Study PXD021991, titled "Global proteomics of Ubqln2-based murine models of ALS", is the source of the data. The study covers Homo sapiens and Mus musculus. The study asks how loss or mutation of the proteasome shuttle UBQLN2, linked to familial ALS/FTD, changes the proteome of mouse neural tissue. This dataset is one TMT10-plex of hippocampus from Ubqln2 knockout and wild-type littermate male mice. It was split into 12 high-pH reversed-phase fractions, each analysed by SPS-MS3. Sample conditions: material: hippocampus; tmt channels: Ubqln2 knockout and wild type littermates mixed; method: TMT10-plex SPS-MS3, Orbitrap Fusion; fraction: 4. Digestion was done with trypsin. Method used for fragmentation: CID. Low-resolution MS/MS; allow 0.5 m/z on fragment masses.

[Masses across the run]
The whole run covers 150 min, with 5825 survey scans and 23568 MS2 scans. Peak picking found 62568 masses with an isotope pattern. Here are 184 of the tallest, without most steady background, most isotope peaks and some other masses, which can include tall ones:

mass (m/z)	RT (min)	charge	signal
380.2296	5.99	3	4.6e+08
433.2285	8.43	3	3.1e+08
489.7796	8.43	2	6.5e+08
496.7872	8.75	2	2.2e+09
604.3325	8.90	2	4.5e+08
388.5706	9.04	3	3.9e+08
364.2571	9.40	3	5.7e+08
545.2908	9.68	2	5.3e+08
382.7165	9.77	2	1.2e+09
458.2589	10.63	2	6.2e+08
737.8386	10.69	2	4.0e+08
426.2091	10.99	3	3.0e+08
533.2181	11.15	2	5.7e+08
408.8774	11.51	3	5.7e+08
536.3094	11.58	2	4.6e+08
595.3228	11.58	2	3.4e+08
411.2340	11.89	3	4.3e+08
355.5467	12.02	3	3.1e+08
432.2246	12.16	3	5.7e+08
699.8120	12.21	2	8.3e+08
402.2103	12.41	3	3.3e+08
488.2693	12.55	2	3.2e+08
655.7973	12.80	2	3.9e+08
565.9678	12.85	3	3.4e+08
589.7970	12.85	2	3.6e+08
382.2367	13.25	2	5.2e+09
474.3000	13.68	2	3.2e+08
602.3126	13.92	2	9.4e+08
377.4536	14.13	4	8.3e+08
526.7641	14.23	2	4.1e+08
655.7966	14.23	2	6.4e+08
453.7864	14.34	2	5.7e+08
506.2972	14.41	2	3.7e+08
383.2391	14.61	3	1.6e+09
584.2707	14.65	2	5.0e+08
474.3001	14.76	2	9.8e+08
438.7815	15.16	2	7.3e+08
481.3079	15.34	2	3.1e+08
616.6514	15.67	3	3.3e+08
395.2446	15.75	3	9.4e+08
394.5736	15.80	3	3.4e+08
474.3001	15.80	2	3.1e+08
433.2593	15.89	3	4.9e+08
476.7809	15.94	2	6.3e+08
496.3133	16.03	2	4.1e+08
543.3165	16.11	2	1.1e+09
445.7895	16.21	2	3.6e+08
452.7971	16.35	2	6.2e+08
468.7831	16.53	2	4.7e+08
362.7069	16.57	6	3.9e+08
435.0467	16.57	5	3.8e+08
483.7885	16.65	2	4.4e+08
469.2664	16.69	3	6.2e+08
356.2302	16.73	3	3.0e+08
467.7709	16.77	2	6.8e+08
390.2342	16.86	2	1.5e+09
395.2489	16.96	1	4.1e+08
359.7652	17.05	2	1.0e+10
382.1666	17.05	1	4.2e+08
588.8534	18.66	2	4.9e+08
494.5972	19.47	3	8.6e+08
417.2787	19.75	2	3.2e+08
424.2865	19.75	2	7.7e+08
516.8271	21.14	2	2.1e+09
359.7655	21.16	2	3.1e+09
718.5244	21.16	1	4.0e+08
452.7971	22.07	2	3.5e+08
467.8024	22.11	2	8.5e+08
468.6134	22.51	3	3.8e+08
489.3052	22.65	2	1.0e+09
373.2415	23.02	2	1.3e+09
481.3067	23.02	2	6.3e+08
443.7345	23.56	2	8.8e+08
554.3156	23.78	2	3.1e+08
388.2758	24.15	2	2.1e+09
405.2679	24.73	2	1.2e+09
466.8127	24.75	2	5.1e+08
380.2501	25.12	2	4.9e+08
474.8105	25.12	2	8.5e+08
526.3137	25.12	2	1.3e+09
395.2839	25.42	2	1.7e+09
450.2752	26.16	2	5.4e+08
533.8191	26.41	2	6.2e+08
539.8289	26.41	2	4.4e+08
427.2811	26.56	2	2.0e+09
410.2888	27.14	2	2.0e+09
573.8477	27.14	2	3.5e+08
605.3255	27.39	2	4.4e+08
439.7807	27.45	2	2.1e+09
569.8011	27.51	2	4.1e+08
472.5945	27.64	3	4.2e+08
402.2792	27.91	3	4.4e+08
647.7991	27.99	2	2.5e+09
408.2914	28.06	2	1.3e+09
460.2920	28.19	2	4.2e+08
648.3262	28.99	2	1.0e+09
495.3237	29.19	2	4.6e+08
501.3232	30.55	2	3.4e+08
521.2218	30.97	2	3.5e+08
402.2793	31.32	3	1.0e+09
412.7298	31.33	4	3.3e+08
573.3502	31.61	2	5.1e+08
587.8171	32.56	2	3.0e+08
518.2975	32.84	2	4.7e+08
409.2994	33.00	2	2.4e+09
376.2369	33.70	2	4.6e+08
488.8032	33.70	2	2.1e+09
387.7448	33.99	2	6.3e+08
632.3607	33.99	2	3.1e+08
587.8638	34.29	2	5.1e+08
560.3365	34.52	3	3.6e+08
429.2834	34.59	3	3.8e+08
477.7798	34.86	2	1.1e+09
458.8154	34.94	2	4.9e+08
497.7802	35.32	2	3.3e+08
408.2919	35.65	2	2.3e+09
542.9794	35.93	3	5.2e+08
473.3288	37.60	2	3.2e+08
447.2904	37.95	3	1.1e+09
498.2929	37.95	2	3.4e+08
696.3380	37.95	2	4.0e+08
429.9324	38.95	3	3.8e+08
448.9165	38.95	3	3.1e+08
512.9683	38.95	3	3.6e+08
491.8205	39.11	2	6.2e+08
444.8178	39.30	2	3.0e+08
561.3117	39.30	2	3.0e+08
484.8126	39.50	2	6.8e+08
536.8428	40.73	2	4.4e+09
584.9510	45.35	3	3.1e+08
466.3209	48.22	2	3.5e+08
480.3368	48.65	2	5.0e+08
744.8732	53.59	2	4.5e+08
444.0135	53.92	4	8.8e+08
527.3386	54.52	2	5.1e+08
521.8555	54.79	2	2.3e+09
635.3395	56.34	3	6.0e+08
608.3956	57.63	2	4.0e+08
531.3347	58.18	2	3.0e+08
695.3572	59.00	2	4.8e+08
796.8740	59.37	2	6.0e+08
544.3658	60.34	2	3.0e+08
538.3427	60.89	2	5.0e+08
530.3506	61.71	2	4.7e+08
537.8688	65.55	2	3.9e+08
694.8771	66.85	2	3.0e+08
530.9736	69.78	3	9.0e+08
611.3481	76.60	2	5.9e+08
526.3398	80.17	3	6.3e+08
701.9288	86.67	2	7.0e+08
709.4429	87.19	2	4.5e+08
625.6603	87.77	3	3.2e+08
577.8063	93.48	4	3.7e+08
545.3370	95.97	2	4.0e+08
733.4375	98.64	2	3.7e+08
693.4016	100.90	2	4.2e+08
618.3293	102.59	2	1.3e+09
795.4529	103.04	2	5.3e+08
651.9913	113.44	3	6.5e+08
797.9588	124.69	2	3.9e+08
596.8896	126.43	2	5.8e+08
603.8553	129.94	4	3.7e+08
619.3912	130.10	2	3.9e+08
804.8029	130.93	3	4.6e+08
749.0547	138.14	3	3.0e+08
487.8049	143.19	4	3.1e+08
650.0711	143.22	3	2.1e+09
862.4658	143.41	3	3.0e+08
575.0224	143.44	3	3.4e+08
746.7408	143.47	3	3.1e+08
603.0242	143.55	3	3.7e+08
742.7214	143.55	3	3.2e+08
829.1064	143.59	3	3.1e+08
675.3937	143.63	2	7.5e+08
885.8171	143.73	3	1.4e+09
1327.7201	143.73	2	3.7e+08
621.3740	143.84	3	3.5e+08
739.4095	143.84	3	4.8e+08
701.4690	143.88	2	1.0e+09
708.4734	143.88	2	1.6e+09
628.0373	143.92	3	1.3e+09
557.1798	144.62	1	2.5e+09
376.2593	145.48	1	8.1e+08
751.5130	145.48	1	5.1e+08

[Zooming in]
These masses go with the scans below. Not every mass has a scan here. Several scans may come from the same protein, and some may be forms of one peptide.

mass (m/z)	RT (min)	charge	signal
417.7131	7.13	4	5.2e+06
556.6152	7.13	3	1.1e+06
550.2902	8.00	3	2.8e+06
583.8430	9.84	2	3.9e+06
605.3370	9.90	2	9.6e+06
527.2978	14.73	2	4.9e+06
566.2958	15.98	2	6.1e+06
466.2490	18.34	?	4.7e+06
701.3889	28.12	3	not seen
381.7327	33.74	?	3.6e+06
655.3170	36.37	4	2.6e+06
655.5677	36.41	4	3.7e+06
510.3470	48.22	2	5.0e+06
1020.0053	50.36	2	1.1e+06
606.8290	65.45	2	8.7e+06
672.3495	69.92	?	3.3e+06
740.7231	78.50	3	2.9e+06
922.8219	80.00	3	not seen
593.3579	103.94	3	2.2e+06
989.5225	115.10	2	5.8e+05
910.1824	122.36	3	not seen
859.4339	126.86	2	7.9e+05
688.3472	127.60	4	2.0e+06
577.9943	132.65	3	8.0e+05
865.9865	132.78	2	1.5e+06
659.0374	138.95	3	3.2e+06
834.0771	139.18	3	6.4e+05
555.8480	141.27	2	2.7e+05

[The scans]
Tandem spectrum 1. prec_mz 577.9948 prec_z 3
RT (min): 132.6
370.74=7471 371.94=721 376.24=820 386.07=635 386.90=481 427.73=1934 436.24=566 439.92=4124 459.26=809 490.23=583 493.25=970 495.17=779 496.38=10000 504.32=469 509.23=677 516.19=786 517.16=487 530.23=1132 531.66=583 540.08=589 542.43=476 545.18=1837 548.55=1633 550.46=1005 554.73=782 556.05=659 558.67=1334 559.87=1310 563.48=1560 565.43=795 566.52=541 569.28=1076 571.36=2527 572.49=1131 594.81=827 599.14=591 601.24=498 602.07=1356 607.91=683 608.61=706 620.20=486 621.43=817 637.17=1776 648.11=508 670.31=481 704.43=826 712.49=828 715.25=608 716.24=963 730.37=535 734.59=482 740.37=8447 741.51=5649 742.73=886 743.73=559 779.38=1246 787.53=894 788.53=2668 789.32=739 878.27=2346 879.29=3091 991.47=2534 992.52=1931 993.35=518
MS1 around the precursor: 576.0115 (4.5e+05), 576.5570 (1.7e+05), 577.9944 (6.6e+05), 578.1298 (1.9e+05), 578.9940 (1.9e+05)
Best candidate: (tmt)-EQDIYLPIANVAR at M+1 [very high, 99%]
Annotation: 370.74 y7^2, 427.73 y8^2, 439.92 b5^2, 459.26 y4 or a2, 496.38 b6^2, 530.23 y5, 565.43 y10^2, 601.24 b8^2, 715.25 b4, 740.37 y7, 779.38 b12^2, 878.27 b5, 991.47 b6, 992.52 b6 13C

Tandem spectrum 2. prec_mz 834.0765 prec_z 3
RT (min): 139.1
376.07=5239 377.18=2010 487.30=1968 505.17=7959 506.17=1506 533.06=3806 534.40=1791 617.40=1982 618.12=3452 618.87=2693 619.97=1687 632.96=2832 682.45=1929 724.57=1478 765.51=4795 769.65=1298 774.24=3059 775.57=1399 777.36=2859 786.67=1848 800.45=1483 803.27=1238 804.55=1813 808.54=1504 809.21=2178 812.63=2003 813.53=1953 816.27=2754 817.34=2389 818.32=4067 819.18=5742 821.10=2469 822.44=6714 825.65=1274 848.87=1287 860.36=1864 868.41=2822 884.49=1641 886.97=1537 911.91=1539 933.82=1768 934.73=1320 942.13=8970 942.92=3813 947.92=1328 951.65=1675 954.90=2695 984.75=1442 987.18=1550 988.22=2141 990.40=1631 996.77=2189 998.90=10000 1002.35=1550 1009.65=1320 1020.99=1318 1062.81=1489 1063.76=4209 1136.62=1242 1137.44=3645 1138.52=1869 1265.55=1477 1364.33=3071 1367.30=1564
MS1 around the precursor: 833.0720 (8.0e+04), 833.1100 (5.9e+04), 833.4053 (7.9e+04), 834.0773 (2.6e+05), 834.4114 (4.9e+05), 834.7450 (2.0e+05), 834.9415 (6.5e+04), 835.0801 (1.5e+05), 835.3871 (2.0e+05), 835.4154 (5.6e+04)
Best candidate: (tmt)-DSTPFEDNEVQDEFLEK(tmt) [very high, 99%]
Annotation: 376.07 y1, 505.17 y2 or a3, 533.06 b3, 618.12 y3, 618.87 y8^2, 632.96 b9^2, 682.45 b10^2, 765.51 y4, 777.36 b5, 868.41 b13^2, 942.13 b14^2, 984.75 y14^2, 998.90 b15^2, 1009.65 y6, 1062.81 b16^2, 1137.44 y7, 1138.52 y7 13C

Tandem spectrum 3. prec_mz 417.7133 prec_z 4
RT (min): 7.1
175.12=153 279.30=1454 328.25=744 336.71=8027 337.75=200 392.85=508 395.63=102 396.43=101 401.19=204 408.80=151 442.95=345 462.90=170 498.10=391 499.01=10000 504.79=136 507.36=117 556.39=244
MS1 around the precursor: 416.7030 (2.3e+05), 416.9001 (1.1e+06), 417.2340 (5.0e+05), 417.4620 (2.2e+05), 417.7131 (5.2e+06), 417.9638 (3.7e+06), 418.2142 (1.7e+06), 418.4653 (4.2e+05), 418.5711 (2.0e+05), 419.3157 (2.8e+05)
Best candidate: (tmt)-RPGDEPDDRPER [very high, 99%]
Annotation: 279.30 y4^2, 328.25 b4^2, 336.71 y5^2, 392.85 b5^2, 401.19 y3, 442.95 y7^2, 499.01 b7^2

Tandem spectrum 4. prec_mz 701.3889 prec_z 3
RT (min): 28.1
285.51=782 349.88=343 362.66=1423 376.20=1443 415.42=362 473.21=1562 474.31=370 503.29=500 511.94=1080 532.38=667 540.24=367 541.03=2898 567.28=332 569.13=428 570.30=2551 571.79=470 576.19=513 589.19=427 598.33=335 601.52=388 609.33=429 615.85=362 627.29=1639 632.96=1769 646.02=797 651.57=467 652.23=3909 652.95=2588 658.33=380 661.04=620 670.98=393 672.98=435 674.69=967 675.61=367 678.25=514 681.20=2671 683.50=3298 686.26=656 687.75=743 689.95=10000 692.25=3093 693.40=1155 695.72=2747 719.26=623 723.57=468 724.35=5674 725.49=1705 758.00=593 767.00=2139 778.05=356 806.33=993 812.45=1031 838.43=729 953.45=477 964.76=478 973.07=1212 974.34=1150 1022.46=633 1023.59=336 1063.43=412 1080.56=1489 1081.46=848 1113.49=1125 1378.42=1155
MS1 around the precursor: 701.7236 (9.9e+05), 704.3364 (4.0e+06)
Best candidate: (tmt)-RTPNNPGNPSNPGPPK(tmt) [very high, 99%]
Annotation: 362.66 y5^2, 376.20 y1, 473.21 y2, 474.31 y2 13C, 511.94 y8^2, 541.03 b8^2, 567.28 b3-17, 570.30 y3, 589.19 b9^2, 609.33 y4-18, 627.29 y4, 632.96 b10^2, 646.02 y11^2, 689.95 b11^2, 724.35 y5, 725.49 y5 13C, 767.00 b13^2, 806.33 b14-18^2, 812.45 b5, 838.43 y6, 1022.46 y8, 1023.59 y8 13C, 1063.43 b8-17, 1080.56 b8, 1081.46 b8 13C

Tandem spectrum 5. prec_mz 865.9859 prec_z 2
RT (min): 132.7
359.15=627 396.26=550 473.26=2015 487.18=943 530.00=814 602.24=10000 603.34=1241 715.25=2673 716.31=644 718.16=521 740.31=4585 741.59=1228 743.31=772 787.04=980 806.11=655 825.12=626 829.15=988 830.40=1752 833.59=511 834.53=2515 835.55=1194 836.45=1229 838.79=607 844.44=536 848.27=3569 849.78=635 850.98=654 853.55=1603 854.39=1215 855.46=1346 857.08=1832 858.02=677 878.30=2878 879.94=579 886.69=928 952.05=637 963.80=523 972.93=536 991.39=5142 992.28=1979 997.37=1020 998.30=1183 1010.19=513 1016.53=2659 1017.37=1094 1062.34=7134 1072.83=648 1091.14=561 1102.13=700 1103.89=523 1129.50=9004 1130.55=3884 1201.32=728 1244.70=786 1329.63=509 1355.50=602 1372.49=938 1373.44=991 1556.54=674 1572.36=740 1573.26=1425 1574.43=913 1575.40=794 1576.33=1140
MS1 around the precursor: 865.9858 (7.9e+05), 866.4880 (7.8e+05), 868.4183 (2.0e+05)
Best candidate: (tmt)-EQDIYLPIANVAR [very high, 99%]
Annotation: 359.15 b1, 487.18 b2, 602.24 b3, 603.34 b3 13C, 715.25 b4, 716.31 b4 13C, 740.31 y7, 836.45 y8-17, 853.55 y8, 857.08 precursor-18^2, 878.30 b5, 991.39 b6, 992.28 b6 13C, 1016.53 y9, 1017.37 y9 13C, 1129.50 y10, 1130.55 y10 13C, 1372.49 y12, 1373.44 y12 13C

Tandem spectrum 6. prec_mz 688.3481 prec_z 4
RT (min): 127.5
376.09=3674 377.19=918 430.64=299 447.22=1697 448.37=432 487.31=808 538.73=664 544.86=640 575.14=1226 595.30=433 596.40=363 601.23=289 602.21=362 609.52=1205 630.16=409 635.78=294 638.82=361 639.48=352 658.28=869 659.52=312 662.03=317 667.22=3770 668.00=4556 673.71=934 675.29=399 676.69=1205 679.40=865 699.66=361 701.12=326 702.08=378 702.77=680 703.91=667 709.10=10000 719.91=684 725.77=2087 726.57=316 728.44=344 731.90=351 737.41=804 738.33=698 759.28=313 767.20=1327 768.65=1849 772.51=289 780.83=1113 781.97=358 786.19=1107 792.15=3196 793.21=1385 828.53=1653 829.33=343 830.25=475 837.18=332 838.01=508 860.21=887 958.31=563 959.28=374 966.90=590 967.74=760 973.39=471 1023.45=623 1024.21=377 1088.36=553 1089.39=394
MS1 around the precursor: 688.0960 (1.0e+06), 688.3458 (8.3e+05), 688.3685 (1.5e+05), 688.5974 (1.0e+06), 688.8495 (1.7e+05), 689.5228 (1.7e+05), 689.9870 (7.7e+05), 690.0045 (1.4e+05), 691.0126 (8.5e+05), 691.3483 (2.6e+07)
Best candidate: (tmt)-DQEEELDEQAGSIQMLEQAK(tmt) at M+1 [very high, 99%]
Annotation: 376.09 y1, 377.19 y1 13C, 447.22 y2, 448.37 y2 13C, 487.31 b6^2, 575.14 y3, 602.21 b3, 658.28 y10-18^2, 667.22 y10^2, 702.77 y11^2, 709.10 b10^2, 737.41 b11^2, 767.20 y12^2, 780.83 b12^2, 828.53 b13-18^2, 860.21 b5, 973.39 b6, 1088.36 b7, 1089.39 b7 13C

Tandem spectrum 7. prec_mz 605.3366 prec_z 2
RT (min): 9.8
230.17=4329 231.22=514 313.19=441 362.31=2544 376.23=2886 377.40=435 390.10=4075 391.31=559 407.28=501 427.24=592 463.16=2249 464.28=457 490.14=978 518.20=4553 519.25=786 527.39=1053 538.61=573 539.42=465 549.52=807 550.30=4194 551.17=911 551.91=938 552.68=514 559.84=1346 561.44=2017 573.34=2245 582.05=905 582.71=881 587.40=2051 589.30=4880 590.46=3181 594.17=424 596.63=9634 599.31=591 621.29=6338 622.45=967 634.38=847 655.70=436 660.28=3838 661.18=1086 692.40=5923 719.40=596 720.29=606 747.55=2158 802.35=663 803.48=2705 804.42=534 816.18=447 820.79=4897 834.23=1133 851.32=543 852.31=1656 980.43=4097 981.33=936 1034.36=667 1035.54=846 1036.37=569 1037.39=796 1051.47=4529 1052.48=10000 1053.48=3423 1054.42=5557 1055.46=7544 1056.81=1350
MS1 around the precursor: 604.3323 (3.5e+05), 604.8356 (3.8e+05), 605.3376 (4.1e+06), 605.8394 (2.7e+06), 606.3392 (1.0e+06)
Best candidate: (tmt)-C(cam)QAASSK(tmt) [very high, 99%]
Annotation: 362.31 a1, 376.23 y1, 377.40 y1 13C, 390.10 b1, 463.16 y2, 464.28 y2 13C, 490.14 a2, 518.20 b2, 519.25 b2 13C, 550.30 y3, 551.17 y3 13C, 589.30 b3, 596.63 precursor-18^2, 621.29 y4, 622.45 y4 13C, 660.28 b4, 661.18 b4 13C, 692.40 y5, 719.40 a5, 802.35 y6-18, 803.48 y6-17, 804.42 y6-17 13C, 834.23 b6

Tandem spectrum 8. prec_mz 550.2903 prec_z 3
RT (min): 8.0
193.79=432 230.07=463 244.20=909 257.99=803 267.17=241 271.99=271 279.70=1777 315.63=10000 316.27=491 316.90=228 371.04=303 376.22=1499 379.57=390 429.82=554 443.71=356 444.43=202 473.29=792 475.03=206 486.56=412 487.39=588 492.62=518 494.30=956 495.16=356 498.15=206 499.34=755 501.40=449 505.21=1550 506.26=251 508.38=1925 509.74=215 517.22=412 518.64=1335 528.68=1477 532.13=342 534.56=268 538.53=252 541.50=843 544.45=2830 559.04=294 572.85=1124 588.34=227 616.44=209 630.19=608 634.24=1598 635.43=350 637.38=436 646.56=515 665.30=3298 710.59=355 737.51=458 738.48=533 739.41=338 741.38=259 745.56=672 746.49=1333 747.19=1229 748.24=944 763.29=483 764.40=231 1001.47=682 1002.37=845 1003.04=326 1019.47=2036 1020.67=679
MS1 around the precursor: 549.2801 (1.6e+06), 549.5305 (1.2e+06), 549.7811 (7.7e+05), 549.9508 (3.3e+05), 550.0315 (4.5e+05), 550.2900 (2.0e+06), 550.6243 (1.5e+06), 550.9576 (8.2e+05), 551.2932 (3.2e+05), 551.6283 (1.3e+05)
Best candidate: (tmt)-REDQQEEEK(tmt) [very high, 99%]
Annotation: 257.99 b2^2, 315.63 b3^2, 376.22 y1, 443.71 b5^2, 505.21 y2, 506.26 y2 13C, 508.38 b6^2, 544.45 precursor-18^3, 572.85 b7^2, 630.19 b3, 634.24 y3, 635.43 y3 13C, 637.38 b8^2, 763.29 y4, 764.40 y4 13C, 1002.37 y6-17, 1019.47 y6

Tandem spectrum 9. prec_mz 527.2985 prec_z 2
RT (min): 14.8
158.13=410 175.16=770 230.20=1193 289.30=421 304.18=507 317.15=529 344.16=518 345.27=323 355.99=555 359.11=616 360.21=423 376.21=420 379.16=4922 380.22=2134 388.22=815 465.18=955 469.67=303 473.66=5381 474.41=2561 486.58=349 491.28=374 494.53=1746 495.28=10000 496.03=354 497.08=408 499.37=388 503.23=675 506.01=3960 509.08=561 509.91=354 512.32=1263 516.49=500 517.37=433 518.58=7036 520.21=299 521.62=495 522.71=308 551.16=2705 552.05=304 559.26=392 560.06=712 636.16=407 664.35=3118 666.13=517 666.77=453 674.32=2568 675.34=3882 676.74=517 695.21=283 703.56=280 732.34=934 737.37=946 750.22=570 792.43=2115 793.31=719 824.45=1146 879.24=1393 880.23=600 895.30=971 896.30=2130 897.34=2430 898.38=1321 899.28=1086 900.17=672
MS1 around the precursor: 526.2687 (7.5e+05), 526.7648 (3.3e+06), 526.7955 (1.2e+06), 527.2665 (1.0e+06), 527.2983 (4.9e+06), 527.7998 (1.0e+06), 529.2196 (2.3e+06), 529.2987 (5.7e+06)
Best candidate: (tmt)-SAYIQSR [high, 95%]
Annotation: 158.13 y1-17, 175.16 y1, 289.30 a1, 317.15 b1, 388.22 b2, 503.23 y4, 518.58 precursor-18^2, 551.16 b3, 552.05 b3 13C, 664.35 b4, 737.37 y6, 792.43 b5, 793.31 b5 13C

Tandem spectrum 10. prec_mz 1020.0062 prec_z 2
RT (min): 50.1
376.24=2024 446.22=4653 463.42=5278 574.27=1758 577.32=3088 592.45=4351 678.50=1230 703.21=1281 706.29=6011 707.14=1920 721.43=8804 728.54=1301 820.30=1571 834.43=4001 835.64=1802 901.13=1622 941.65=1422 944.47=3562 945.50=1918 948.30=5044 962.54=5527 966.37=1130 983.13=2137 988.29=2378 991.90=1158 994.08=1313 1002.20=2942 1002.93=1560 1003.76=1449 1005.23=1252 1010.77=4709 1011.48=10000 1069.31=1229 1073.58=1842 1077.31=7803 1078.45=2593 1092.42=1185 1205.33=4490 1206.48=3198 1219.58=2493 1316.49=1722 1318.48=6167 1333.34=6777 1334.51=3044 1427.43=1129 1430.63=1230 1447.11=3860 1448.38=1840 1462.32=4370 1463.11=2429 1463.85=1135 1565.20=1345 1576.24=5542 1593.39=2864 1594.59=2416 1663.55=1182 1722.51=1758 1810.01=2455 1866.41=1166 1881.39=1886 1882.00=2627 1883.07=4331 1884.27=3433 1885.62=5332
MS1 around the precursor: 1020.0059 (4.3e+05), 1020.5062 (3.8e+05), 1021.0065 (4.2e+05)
Best candidate: (tmt)-SEMENQEQIEESK(tmt) [very high, 99%]
Annotation: 376.24 y1, 446.22 b2, 463.42 y2, 574.27 y3-18, 577.32 b3, 592.45 y3, 703.21 y4-18, 706.29 b4, 707.14 b4 13C, 721.43 y4, 820.30 b5, 834.43 y5, 948.30 b6, 962.54 y6, 1010.77 precursor-18^2, 1073.58 y7-18, 1077.31 b7, 1078.45 b7 13C, 1205.33 b8, 1206.48 b8 13C, 1219.58 y8, 1318.48 b9, 1333.34 y9, 1334.51 y9 13C, 1430.63 b10-17, 1663.55 b12

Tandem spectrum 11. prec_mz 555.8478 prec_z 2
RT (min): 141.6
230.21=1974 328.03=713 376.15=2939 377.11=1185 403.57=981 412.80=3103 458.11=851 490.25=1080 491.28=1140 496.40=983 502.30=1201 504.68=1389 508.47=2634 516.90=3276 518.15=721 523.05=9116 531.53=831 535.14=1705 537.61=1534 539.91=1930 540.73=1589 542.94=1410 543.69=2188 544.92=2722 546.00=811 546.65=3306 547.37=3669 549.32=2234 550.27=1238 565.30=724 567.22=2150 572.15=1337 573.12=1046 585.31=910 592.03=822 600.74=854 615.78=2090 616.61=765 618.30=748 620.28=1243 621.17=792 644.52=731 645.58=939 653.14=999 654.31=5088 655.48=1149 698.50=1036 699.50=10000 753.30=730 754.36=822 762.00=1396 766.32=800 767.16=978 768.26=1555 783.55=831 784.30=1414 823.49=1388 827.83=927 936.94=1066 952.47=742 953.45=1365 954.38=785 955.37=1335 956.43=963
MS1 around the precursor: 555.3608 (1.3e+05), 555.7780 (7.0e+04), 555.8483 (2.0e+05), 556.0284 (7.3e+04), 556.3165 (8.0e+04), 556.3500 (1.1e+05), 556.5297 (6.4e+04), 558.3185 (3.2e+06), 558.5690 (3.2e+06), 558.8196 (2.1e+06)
Best candidate: (tmt)-LFYLGIR [moderate, 80%] / (tmt)-IFYIGLR [very low, 10%]
Annotation (top candidate): 328.03 y3-17, 490.25 b2, 546.65 precursor-18^2, 766.32 b4, 768.26 y6, 823.49 b5

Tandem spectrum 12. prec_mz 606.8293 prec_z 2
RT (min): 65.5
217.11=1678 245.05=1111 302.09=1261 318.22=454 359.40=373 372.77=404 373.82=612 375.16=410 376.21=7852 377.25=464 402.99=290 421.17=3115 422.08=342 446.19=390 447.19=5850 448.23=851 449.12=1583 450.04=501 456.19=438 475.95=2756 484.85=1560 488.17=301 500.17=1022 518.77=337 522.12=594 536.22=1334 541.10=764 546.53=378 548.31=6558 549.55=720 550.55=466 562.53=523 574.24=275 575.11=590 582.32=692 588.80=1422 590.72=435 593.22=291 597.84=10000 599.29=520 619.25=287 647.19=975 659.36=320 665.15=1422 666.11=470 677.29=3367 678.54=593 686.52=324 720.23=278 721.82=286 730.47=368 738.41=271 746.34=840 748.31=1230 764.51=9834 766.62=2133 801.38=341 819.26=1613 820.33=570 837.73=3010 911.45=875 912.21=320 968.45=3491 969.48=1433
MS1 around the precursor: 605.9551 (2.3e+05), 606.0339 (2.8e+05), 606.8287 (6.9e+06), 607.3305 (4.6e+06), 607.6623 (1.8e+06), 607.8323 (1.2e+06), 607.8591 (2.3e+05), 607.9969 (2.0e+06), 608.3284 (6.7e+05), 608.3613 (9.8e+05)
Best candidate: MIGFSETAK(tmt) [very high, 99%]
Annotation: 217.11 a2, 245.05 b2, 302.09 b3, 376.21 y1, 377.25 y1 13C, 447.19 y2, 448.23 y2 13C, 449.12 b4, 450.04 b4 13C, 456.19 y6^2, 484.85 y7^2, 536.22 b5, 548.31 y3, 597.84 precursor-18^2, 647.19 b6-18, 659.36 y4-18, 665.15 b6, 666.11 b6 13C, 677.29 y4, 746.34 y5-18, 748.31 b7-18, 764.51 y5, 819.26 b8-18, 820.33 b8-18 13C, 911.45 y6, 968.45 y7, 969.48 y7 13C

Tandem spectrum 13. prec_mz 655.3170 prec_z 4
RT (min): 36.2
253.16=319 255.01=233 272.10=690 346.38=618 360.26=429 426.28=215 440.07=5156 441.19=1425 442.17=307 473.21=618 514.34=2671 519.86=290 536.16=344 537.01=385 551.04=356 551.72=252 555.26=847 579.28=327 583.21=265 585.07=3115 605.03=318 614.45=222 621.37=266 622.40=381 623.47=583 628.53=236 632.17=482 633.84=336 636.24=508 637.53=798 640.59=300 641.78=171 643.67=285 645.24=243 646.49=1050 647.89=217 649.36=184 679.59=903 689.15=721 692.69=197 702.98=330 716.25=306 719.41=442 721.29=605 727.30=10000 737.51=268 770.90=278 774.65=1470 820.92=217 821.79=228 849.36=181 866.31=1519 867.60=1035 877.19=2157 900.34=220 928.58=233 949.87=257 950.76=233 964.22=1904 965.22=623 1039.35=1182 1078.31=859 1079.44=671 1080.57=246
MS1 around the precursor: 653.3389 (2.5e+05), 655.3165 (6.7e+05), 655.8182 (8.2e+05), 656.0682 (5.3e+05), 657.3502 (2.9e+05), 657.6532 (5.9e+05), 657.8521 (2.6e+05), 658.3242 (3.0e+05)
Best candidate: (tmt)-GADYTEPDSPREPPGGAHDPAPR [very high, 99%]
Annotation: 272.10 y2, 440.07 y4, 441.19 y4 13C, 473.21 b3, 514.34 y15^3, 536.16 y11^2, 555.26 y5, 585.07 y17^3, 636.24 b4, 727.30 y14^2, 770.90 y15^2, 774.65 b12^2, 866.31 b6, 877.19 y17^2 or y9, 964.22 b17^2, 1078.31 b8, 1079.44 b8 13C

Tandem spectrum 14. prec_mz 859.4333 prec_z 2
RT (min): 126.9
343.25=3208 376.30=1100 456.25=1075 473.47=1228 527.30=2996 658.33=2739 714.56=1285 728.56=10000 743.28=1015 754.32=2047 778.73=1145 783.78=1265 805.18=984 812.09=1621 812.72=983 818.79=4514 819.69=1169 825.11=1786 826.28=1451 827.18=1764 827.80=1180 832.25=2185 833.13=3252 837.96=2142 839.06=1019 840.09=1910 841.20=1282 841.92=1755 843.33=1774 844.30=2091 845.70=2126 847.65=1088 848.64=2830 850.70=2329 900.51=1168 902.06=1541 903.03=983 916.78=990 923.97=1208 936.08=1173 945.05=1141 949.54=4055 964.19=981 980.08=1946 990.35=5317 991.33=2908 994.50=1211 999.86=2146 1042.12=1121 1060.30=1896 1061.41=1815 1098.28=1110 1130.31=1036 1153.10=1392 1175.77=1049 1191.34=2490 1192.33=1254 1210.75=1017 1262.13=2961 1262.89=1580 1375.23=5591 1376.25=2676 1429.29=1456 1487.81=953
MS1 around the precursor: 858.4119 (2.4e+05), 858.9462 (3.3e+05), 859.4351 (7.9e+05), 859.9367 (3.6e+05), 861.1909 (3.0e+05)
Best candidate: (tmt)-IIAMC(cam)GDYYIGGR [very high, 99%]
Annotation: 343.25 b1, 456.25 b2, 527.30 b3, 658.33 b4, 728.56 y6, 843.33 y7, 900.51 y8, 990.35 b7, 991.33 b7 13C, 1060.30 y9, 1191.34 y10, 1192.33 y10 13C, 1375.23 y12, 1376.25 y12 13C

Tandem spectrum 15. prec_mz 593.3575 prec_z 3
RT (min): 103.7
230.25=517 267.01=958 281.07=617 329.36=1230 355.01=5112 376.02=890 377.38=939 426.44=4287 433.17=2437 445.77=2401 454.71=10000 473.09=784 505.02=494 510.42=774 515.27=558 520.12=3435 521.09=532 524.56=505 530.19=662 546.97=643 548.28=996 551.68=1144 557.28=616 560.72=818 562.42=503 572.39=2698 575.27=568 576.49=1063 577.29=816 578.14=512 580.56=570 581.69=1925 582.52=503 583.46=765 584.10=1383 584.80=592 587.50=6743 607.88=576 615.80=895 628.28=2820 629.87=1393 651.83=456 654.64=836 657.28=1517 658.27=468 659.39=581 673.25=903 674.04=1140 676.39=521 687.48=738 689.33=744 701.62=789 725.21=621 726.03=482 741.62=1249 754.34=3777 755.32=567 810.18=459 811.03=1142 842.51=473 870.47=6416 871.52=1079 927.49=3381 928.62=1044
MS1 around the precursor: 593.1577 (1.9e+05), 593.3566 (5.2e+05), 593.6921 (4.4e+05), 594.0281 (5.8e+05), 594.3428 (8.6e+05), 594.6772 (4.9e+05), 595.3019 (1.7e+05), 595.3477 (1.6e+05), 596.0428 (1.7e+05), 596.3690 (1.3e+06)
Best candidate: (tmt)-VSVLLEGPPHSGK(tmt) [very high, 99%]
Annotation: 426.44 y6^2, 433.17 y2, 445.77 y7-18^2, 454.71 y7^2, 515.27 b3, 520.12 y3, 521.09 y3 13C, 587.50 precursor-18^3, 628.28 b4, 629.87 b10^2, 657.28 y4, 658.27 y4 13C, 754.34 y5, 755.32 y5 13C, 870.47 b6, 871.52 b6 13C, 927.49 b7, 928.62 b7 13C

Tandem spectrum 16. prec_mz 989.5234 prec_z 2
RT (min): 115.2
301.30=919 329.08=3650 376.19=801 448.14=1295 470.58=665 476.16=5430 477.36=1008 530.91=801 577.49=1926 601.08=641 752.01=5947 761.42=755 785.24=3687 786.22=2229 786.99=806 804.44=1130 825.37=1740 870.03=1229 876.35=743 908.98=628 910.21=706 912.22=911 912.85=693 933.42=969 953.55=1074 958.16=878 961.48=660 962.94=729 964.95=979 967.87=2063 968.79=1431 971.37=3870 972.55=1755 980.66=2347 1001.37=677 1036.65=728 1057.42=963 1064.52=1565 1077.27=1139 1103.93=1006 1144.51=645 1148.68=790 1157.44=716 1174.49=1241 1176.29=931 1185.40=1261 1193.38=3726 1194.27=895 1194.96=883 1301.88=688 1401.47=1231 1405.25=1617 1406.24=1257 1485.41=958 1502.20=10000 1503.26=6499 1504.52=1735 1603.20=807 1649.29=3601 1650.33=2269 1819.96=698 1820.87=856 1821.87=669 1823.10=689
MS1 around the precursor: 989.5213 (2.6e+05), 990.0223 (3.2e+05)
Best candidate: (tmt)-VFPPDEMEQVSNK(tmt) [very high, 99%]
Annotation: 301.30 a1, 329.08 b1, 376.19 y1, 448.14 a2, 476.16 b2, 477.36 b2 13C, 577.49 y3, 752.01 y11^2, 785.24 b5, 786.22 b5 13C, 804.44 y5, 825.37 y12^2, 933.42 y6, 980.66 precursor-18^2, 1064.52 y7, 1157.44 b8-17, 1174.49 b8, 1193.38 y8, 1194.27 y8 13C, 1401.47 b10

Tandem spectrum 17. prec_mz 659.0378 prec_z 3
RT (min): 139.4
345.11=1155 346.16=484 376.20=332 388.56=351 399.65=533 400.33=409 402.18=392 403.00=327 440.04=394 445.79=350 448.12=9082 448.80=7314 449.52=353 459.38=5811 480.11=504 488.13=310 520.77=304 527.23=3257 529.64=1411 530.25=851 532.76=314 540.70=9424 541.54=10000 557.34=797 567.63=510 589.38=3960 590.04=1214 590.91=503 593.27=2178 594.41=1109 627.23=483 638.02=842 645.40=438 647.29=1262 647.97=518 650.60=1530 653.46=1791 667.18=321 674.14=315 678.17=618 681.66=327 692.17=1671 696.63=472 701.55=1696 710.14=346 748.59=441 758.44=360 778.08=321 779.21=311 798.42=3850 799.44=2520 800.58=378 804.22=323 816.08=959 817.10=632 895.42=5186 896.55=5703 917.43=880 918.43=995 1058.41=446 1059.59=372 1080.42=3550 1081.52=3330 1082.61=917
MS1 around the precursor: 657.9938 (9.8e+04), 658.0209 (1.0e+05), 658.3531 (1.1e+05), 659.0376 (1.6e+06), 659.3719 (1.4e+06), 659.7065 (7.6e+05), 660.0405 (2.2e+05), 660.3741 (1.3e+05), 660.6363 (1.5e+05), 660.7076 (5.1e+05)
Best candidate: (tmt)-IHLPLNYPPGSPDLGR [very high, 99%]
Annotation: 345.11 y3, 399.65 y8^2, 448.12 y9^2, 459.38 b6^2, 480.11 b2, 529.64 y10^2, 540.70 b7^2, 557.34 y5, 589.38 b8^2, 593.27 b3, 594.41 b3 13C, 627.23 y6-17, 638.02 b9^2, 692.17 y13^2, 748.59 y14^2, 758.44 b12^2, 798.42 y8, 799.44 y8 13C, 816.08 b13^2, 895.42 y9, 917.43 b6, 1058.41 y10, 1059.59 y10 13C, 1080.42 b7

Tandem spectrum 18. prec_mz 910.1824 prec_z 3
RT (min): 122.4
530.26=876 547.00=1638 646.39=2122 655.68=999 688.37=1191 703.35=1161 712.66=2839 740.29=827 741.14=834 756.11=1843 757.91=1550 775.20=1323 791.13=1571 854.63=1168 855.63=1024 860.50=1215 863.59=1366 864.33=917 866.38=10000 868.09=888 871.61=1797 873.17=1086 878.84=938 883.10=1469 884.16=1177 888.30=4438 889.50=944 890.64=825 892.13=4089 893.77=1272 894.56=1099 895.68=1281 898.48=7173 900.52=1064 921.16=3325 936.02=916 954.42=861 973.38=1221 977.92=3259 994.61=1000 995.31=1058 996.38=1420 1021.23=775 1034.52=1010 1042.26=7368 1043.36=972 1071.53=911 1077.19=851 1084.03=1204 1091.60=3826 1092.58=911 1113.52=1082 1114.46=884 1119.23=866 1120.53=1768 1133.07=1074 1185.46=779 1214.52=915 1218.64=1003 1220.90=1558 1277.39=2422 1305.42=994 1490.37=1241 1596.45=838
Best candidate: (tmt)-EK(tmt)PAPELSLSSQDLEVGK(tmt)N [very high, 99%]
Annotation: 547.00 y3, 646.39 y4, 655.68 b8^2, 688.37 a2, 703.35 b9-18^2, 712.66 b9^2, 756.11 b10^2, 775.20 y5, 863.59 b12^2, 866.38 b4-18 or b18^3, 888.30 y6, 889.50 y6 13C, 921.16 b13^2, 977.92 b14^2, 1042.26 b15^2, 1091.60 b16^2, 1113.52 y8-18, 1114.46 y8-18 13C, 1185.46 y18^2, 1218.64 y9, 1305.42 y10

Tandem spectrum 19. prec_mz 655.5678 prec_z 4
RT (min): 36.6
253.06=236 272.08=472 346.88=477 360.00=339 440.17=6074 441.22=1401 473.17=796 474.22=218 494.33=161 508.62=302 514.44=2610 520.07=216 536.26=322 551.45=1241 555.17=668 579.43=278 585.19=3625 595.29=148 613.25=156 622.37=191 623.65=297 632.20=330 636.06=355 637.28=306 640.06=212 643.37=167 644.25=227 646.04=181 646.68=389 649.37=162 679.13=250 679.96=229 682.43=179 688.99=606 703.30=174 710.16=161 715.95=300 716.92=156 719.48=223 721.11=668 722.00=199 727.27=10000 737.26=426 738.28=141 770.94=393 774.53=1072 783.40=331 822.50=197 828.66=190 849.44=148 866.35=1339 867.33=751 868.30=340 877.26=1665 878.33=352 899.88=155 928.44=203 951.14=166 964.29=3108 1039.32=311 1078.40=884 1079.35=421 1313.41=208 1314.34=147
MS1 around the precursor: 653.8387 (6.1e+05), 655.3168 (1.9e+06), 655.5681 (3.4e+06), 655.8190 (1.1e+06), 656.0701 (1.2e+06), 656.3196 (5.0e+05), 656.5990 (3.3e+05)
Best candidate: (tmt)-GADYTEPDSPREPPGGAHDPAPR at M+1 [very high, 99%]
Annotation: 272.08 y2, 440.17 y4, 441.22 y4 13C, 473.17 b3, 474.22 b3 13C, 514.44 y15^3, 536.26 y11^2, 555.17 y5, 585.19 y17^3, 727.27 y14^2, 737.26 b5, 738.28 b5 13C, 770.94 y15^2, 774.53 b12^2, 866.35 b6, 867.33 b6 13C, 877.26 y9, 878.33 y9 13C, 928.44 b16^2, 964.29 b17^2, 1078.40 b8, 1079.35 b8 13C

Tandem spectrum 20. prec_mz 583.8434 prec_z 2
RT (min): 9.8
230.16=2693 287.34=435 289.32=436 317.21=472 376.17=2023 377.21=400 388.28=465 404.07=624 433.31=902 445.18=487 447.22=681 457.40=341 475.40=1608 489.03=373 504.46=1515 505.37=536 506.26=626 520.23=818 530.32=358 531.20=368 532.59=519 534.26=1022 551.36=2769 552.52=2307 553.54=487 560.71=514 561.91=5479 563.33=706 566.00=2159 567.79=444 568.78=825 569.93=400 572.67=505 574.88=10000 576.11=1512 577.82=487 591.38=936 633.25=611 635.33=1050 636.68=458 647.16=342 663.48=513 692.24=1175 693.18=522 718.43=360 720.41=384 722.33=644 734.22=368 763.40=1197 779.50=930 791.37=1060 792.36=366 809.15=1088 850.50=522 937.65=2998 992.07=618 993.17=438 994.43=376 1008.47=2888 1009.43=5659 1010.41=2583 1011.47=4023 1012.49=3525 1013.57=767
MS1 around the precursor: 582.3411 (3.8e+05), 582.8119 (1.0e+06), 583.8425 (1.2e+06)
Best candidate: (tmt)-SSATSGAK(tmt) [very high, 99%]
Annotation: 317.21 b1, 376.17 y1 or a2, 404.07 b2, 475.40 b3, 504.46 y3, 505.37 y3 13C, 574.88 precursor-18^2, 591.38 y4, 635.33 a5, 663.48 b5, 692.24 y5, 693.18 y5 13C, 720.41 b6, 763.40 y6, 791.37 b7, 792.36 b7 13C, 850.50 y7

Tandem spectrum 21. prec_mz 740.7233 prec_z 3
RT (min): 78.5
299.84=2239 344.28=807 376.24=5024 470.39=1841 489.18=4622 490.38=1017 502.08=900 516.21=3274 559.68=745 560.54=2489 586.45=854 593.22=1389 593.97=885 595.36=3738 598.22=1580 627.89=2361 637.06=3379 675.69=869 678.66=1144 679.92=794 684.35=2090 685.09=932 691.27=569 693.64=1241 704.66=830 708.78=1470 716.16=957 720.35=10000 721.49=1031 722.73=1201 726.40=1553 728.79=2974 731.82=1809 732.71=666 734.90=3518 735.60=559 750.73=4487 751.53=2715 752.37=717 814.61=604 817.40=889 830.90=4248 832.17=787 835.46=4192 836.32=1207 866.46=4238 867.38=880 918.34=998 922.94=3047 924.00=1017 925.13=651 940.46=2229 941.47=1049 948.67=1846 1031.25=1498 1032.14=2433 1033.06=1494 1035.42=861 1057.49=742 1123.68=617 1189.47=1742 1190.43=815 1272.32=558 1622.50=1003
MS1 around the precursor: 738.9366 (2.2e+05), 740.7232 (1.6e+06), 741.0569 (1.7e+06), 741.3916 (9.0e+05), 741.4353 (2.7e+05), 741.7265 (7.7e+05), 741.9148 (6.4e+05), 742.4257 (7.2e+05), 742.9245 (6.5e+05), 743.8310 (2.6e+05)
Best candidate: (tmt)-RPDATTC(cam)PGSLDC(cam)ALK(tmt) [very high, 99%]
Annotation: 299.84 b3^2, 376.24 y1, 489.18 y2, 516.21 b7^2, 560.54 y3, 586.45 y9-18^2, 593.22 b9^2, 595.36 y9^2, 598.22 b3, 627.89 b10-18^2, 637.06 b10^2, 675.69 y10^2, 684.35 b11-18^2, 693.64 b11^2, 720.35 y4, 721.49 y4 13C, 734.90 precursor-18^3, 750.73 b12^2, 817.40 y5-18, 830.90 b13^2, 835.46 y5, 836.32 y5 13C, 866.46 b14^2, 918.34 y15^2, 922.94 b15^2, 948.67 y6, 1031.25 b7, 1035.42 y7, 1189.47 y9, 1190.43 y9 13C

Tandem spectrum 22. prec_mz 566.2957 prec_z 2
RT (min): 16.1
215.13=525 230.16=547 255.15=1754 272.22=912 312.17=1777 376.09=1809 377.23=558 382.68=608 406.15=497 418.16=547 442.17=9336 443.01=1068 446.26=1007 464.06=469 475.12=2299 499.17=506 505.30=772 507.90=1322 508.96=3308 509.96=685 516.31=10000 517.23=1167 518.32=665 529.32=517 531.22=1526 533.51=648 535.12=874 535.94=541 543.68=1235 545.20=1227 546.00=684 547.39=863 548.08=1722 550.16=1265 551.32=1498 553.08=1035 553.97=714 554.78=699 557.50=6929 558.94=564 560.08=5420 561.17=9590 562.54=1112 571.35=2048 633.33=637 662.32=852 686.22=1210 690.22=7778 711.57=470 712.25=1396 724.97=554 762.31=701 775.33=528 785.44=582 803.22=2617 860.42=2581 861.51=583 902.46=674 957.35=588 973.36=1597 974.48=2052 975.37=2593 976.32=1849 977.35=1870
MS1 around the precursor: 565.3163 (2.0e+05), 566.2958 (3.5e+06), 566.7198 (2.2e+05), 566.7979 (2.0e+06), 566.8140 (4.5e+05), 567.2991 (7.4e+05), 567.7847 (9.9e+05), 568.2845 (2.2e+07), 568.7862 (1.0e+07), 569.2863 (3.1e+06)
Best candidate: (tmt)-SEDELGPR [very high, 99%]
Annotation: 255.15 y2-17, 272.22 y2, 312.17 y3-17, 418.16 a2, 442.17 y4, 443.01 y4 13C, 446.26 b2, 557.50 precursor-18^2, 561.17 b3, 571.35 y5, 686.22 y6, 690.22 b4, 775.33 a5, 785.44 b5-18, 803.22 b5, 860.42 b6, 861.51 b6 13C, 957.35 b7

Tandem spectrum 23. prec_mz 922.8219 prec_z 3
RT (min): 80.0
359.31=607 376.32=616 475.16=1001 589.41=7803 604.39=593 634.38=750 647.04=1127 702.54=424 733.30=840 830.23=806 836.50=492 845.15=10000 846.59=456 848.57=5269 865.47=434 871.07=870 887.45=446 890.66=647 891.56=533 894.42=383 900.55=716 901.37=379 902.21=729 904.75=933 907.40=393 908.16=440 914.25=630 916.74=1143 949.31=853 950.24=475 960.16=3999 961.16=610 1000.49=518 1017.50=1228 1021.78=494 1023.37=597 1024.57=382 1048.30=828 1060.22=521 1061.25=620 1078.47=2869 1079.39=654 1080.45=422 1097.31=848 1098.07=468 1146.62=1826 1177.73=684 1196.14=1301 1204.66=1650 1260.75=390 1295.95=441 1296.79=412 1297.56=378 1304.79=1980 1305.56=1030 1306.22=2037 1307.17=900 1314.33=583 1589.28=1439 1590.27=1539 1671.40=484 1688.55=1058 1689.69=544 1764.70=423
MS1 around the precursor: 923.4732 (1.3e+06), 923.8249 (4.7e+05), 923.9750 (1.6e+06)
Best candidate: (tmt)-ETSSVDTEPGLEDSK(tmt)EEVK(tmt) [very high, 99%]
Annotation: 376.32 y1, 475.16 y2, 589.41 y6^2, 604.39 y3, 647.04 y7^2, 733.30 y4 or b5, 830.23 b6-18 or b14-18^2, 845.15 y11^2, 848.57 b6, 900.55 y12-18^2, 916.74 precursor-18^3, 949.31 b7, 950.24 b7 13C, 960.16 y13^2, 1017.50 b15^2 or y14^2, 1078.47 b8, 1079.39 b8 13C, 1146.62 b17^2, 1177.73 y6, 1196.14 b18^2, 1204.66 y18^2

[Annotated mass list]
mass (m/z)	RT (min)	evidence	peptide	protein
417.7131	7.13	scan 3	(tmt)-RPGDEPDDRPER	Cacna1a
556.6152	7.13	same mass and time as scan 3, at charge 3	(tmt)-RPGDEPDDRPER	Cacna1a
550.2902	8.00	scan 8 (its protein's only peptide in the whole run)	(tmt)-REDQQEEEK(tmt)	Zc3h13 (rests on one peptide)
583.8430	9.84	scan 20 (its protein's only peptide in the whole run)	(tmt)-SSATSGAK(tmt)	Ift43 (rests on one peptide)
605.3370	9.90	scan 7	(tmt)-C(cam)QAASSK(tmt)	Opa3
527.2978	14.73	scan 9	(tmt)-SAYIQSR	Astn2
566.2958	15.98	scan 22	(tmt)-SEDELGPR	Astn2
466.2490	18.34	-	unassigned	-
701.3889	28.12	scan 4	(tmt)-RTPNNPGNPSNPGPPK(tmt)	Cacna1a
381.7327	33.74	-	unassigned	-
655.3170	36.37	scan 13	(tmt)-GADYTEPDSPREPPGGAHDPAPR	Cacna1a
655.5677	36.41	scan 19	(tmt)-GADYTEPDSPREPPGGAHDPAPR at M+1	Cacna1a
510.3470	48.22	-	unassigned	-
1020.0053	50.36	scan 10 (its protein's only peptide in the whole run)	(tmt)-SEMENQEQIEESK(tmt)	Tmx3 (rests on one peptide)
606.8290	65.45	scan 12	MIGFSETAK(tmt)	Nsf
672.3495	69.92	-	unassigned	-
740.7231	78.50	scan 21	(tmt)-RPDATTC(cam)PGSLDC(cam)ALK(tmt)	Npdc1
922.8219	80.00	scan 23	(tmt)-ETSSVDTEPGLEDSK(tmt)EEVK(tmt)	Ahi1
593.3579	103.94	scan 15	(tmt)-VSVLLEGPPHSGK(tmt)	Nsf
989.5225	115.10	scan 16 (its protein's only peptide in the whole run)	(tmt)-VFPPDEMEQVSNK(tmt)	Mtch1 (rests on one peptide)
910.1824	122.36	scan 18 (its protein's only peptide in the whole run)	(tmt)-EK(tmt)PAPELSLSSQDLEVGK(tmt)N	Dffa (or a close relative) (rests on one peptide)
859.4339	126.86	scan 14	(tmt)-IIAMC(cam)GDYYIGGR	Rasa1
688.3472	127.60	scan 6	(tmt)-DQEEELDEQAGSIQMLEQAK(tmt) at M+1	Myo18a
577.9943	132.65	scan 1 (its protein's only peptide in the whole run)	(tmt)-EQDIYLPIANVAR at M+1	Nfyb (rests on one peptide)
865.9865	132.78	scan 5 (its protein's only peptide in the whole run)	(tmt)-EQDIYLPIANVAR	Nfyb (rests on one peptide)
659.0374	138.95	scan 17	(tmt)-IHLPLNYPPGSPDLGR	Pcdh1
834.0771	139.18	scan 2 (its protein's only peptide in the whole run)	(tmt)-DSTPFEDNEVQDEFLEK(tmt)	Baz1b (rests on one peptide)
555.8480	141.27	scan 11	(tmt)-LFYLGIR (I or L uncertain)	Opa3 (or a close relative)

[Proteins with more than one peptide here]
- Scans 3, 4, 13 and 19: 3 peptides of Voltage-dependent P/Q-type calcium channel subunit alpha-1A (Cacna1a, P97445). These scans cover residues 932-943, 1076-1091 and 2295-2317 of its 2368 residues.
- Scans 7 and 11: 2 peptides of Optic atrophy 3 protein homolog (Opa3, Q505D7). These scans cover residues 11-17 and 172-178 of its 179 residues. 1 of the peptides could also come from a close relative.
- Scans 9 and 22: 2 peptides of Astrotactin-2 (Astn2, Q80Z10). These scans cover residues 1267-1274 and 1296-1302 of its 1352 residues.
- Scans 12 and 15: 2 peptides of Vesicle-fusing ATPase (Nsf, P46460). These scans cover residues 537-549 and 573-581 of its 744 residues.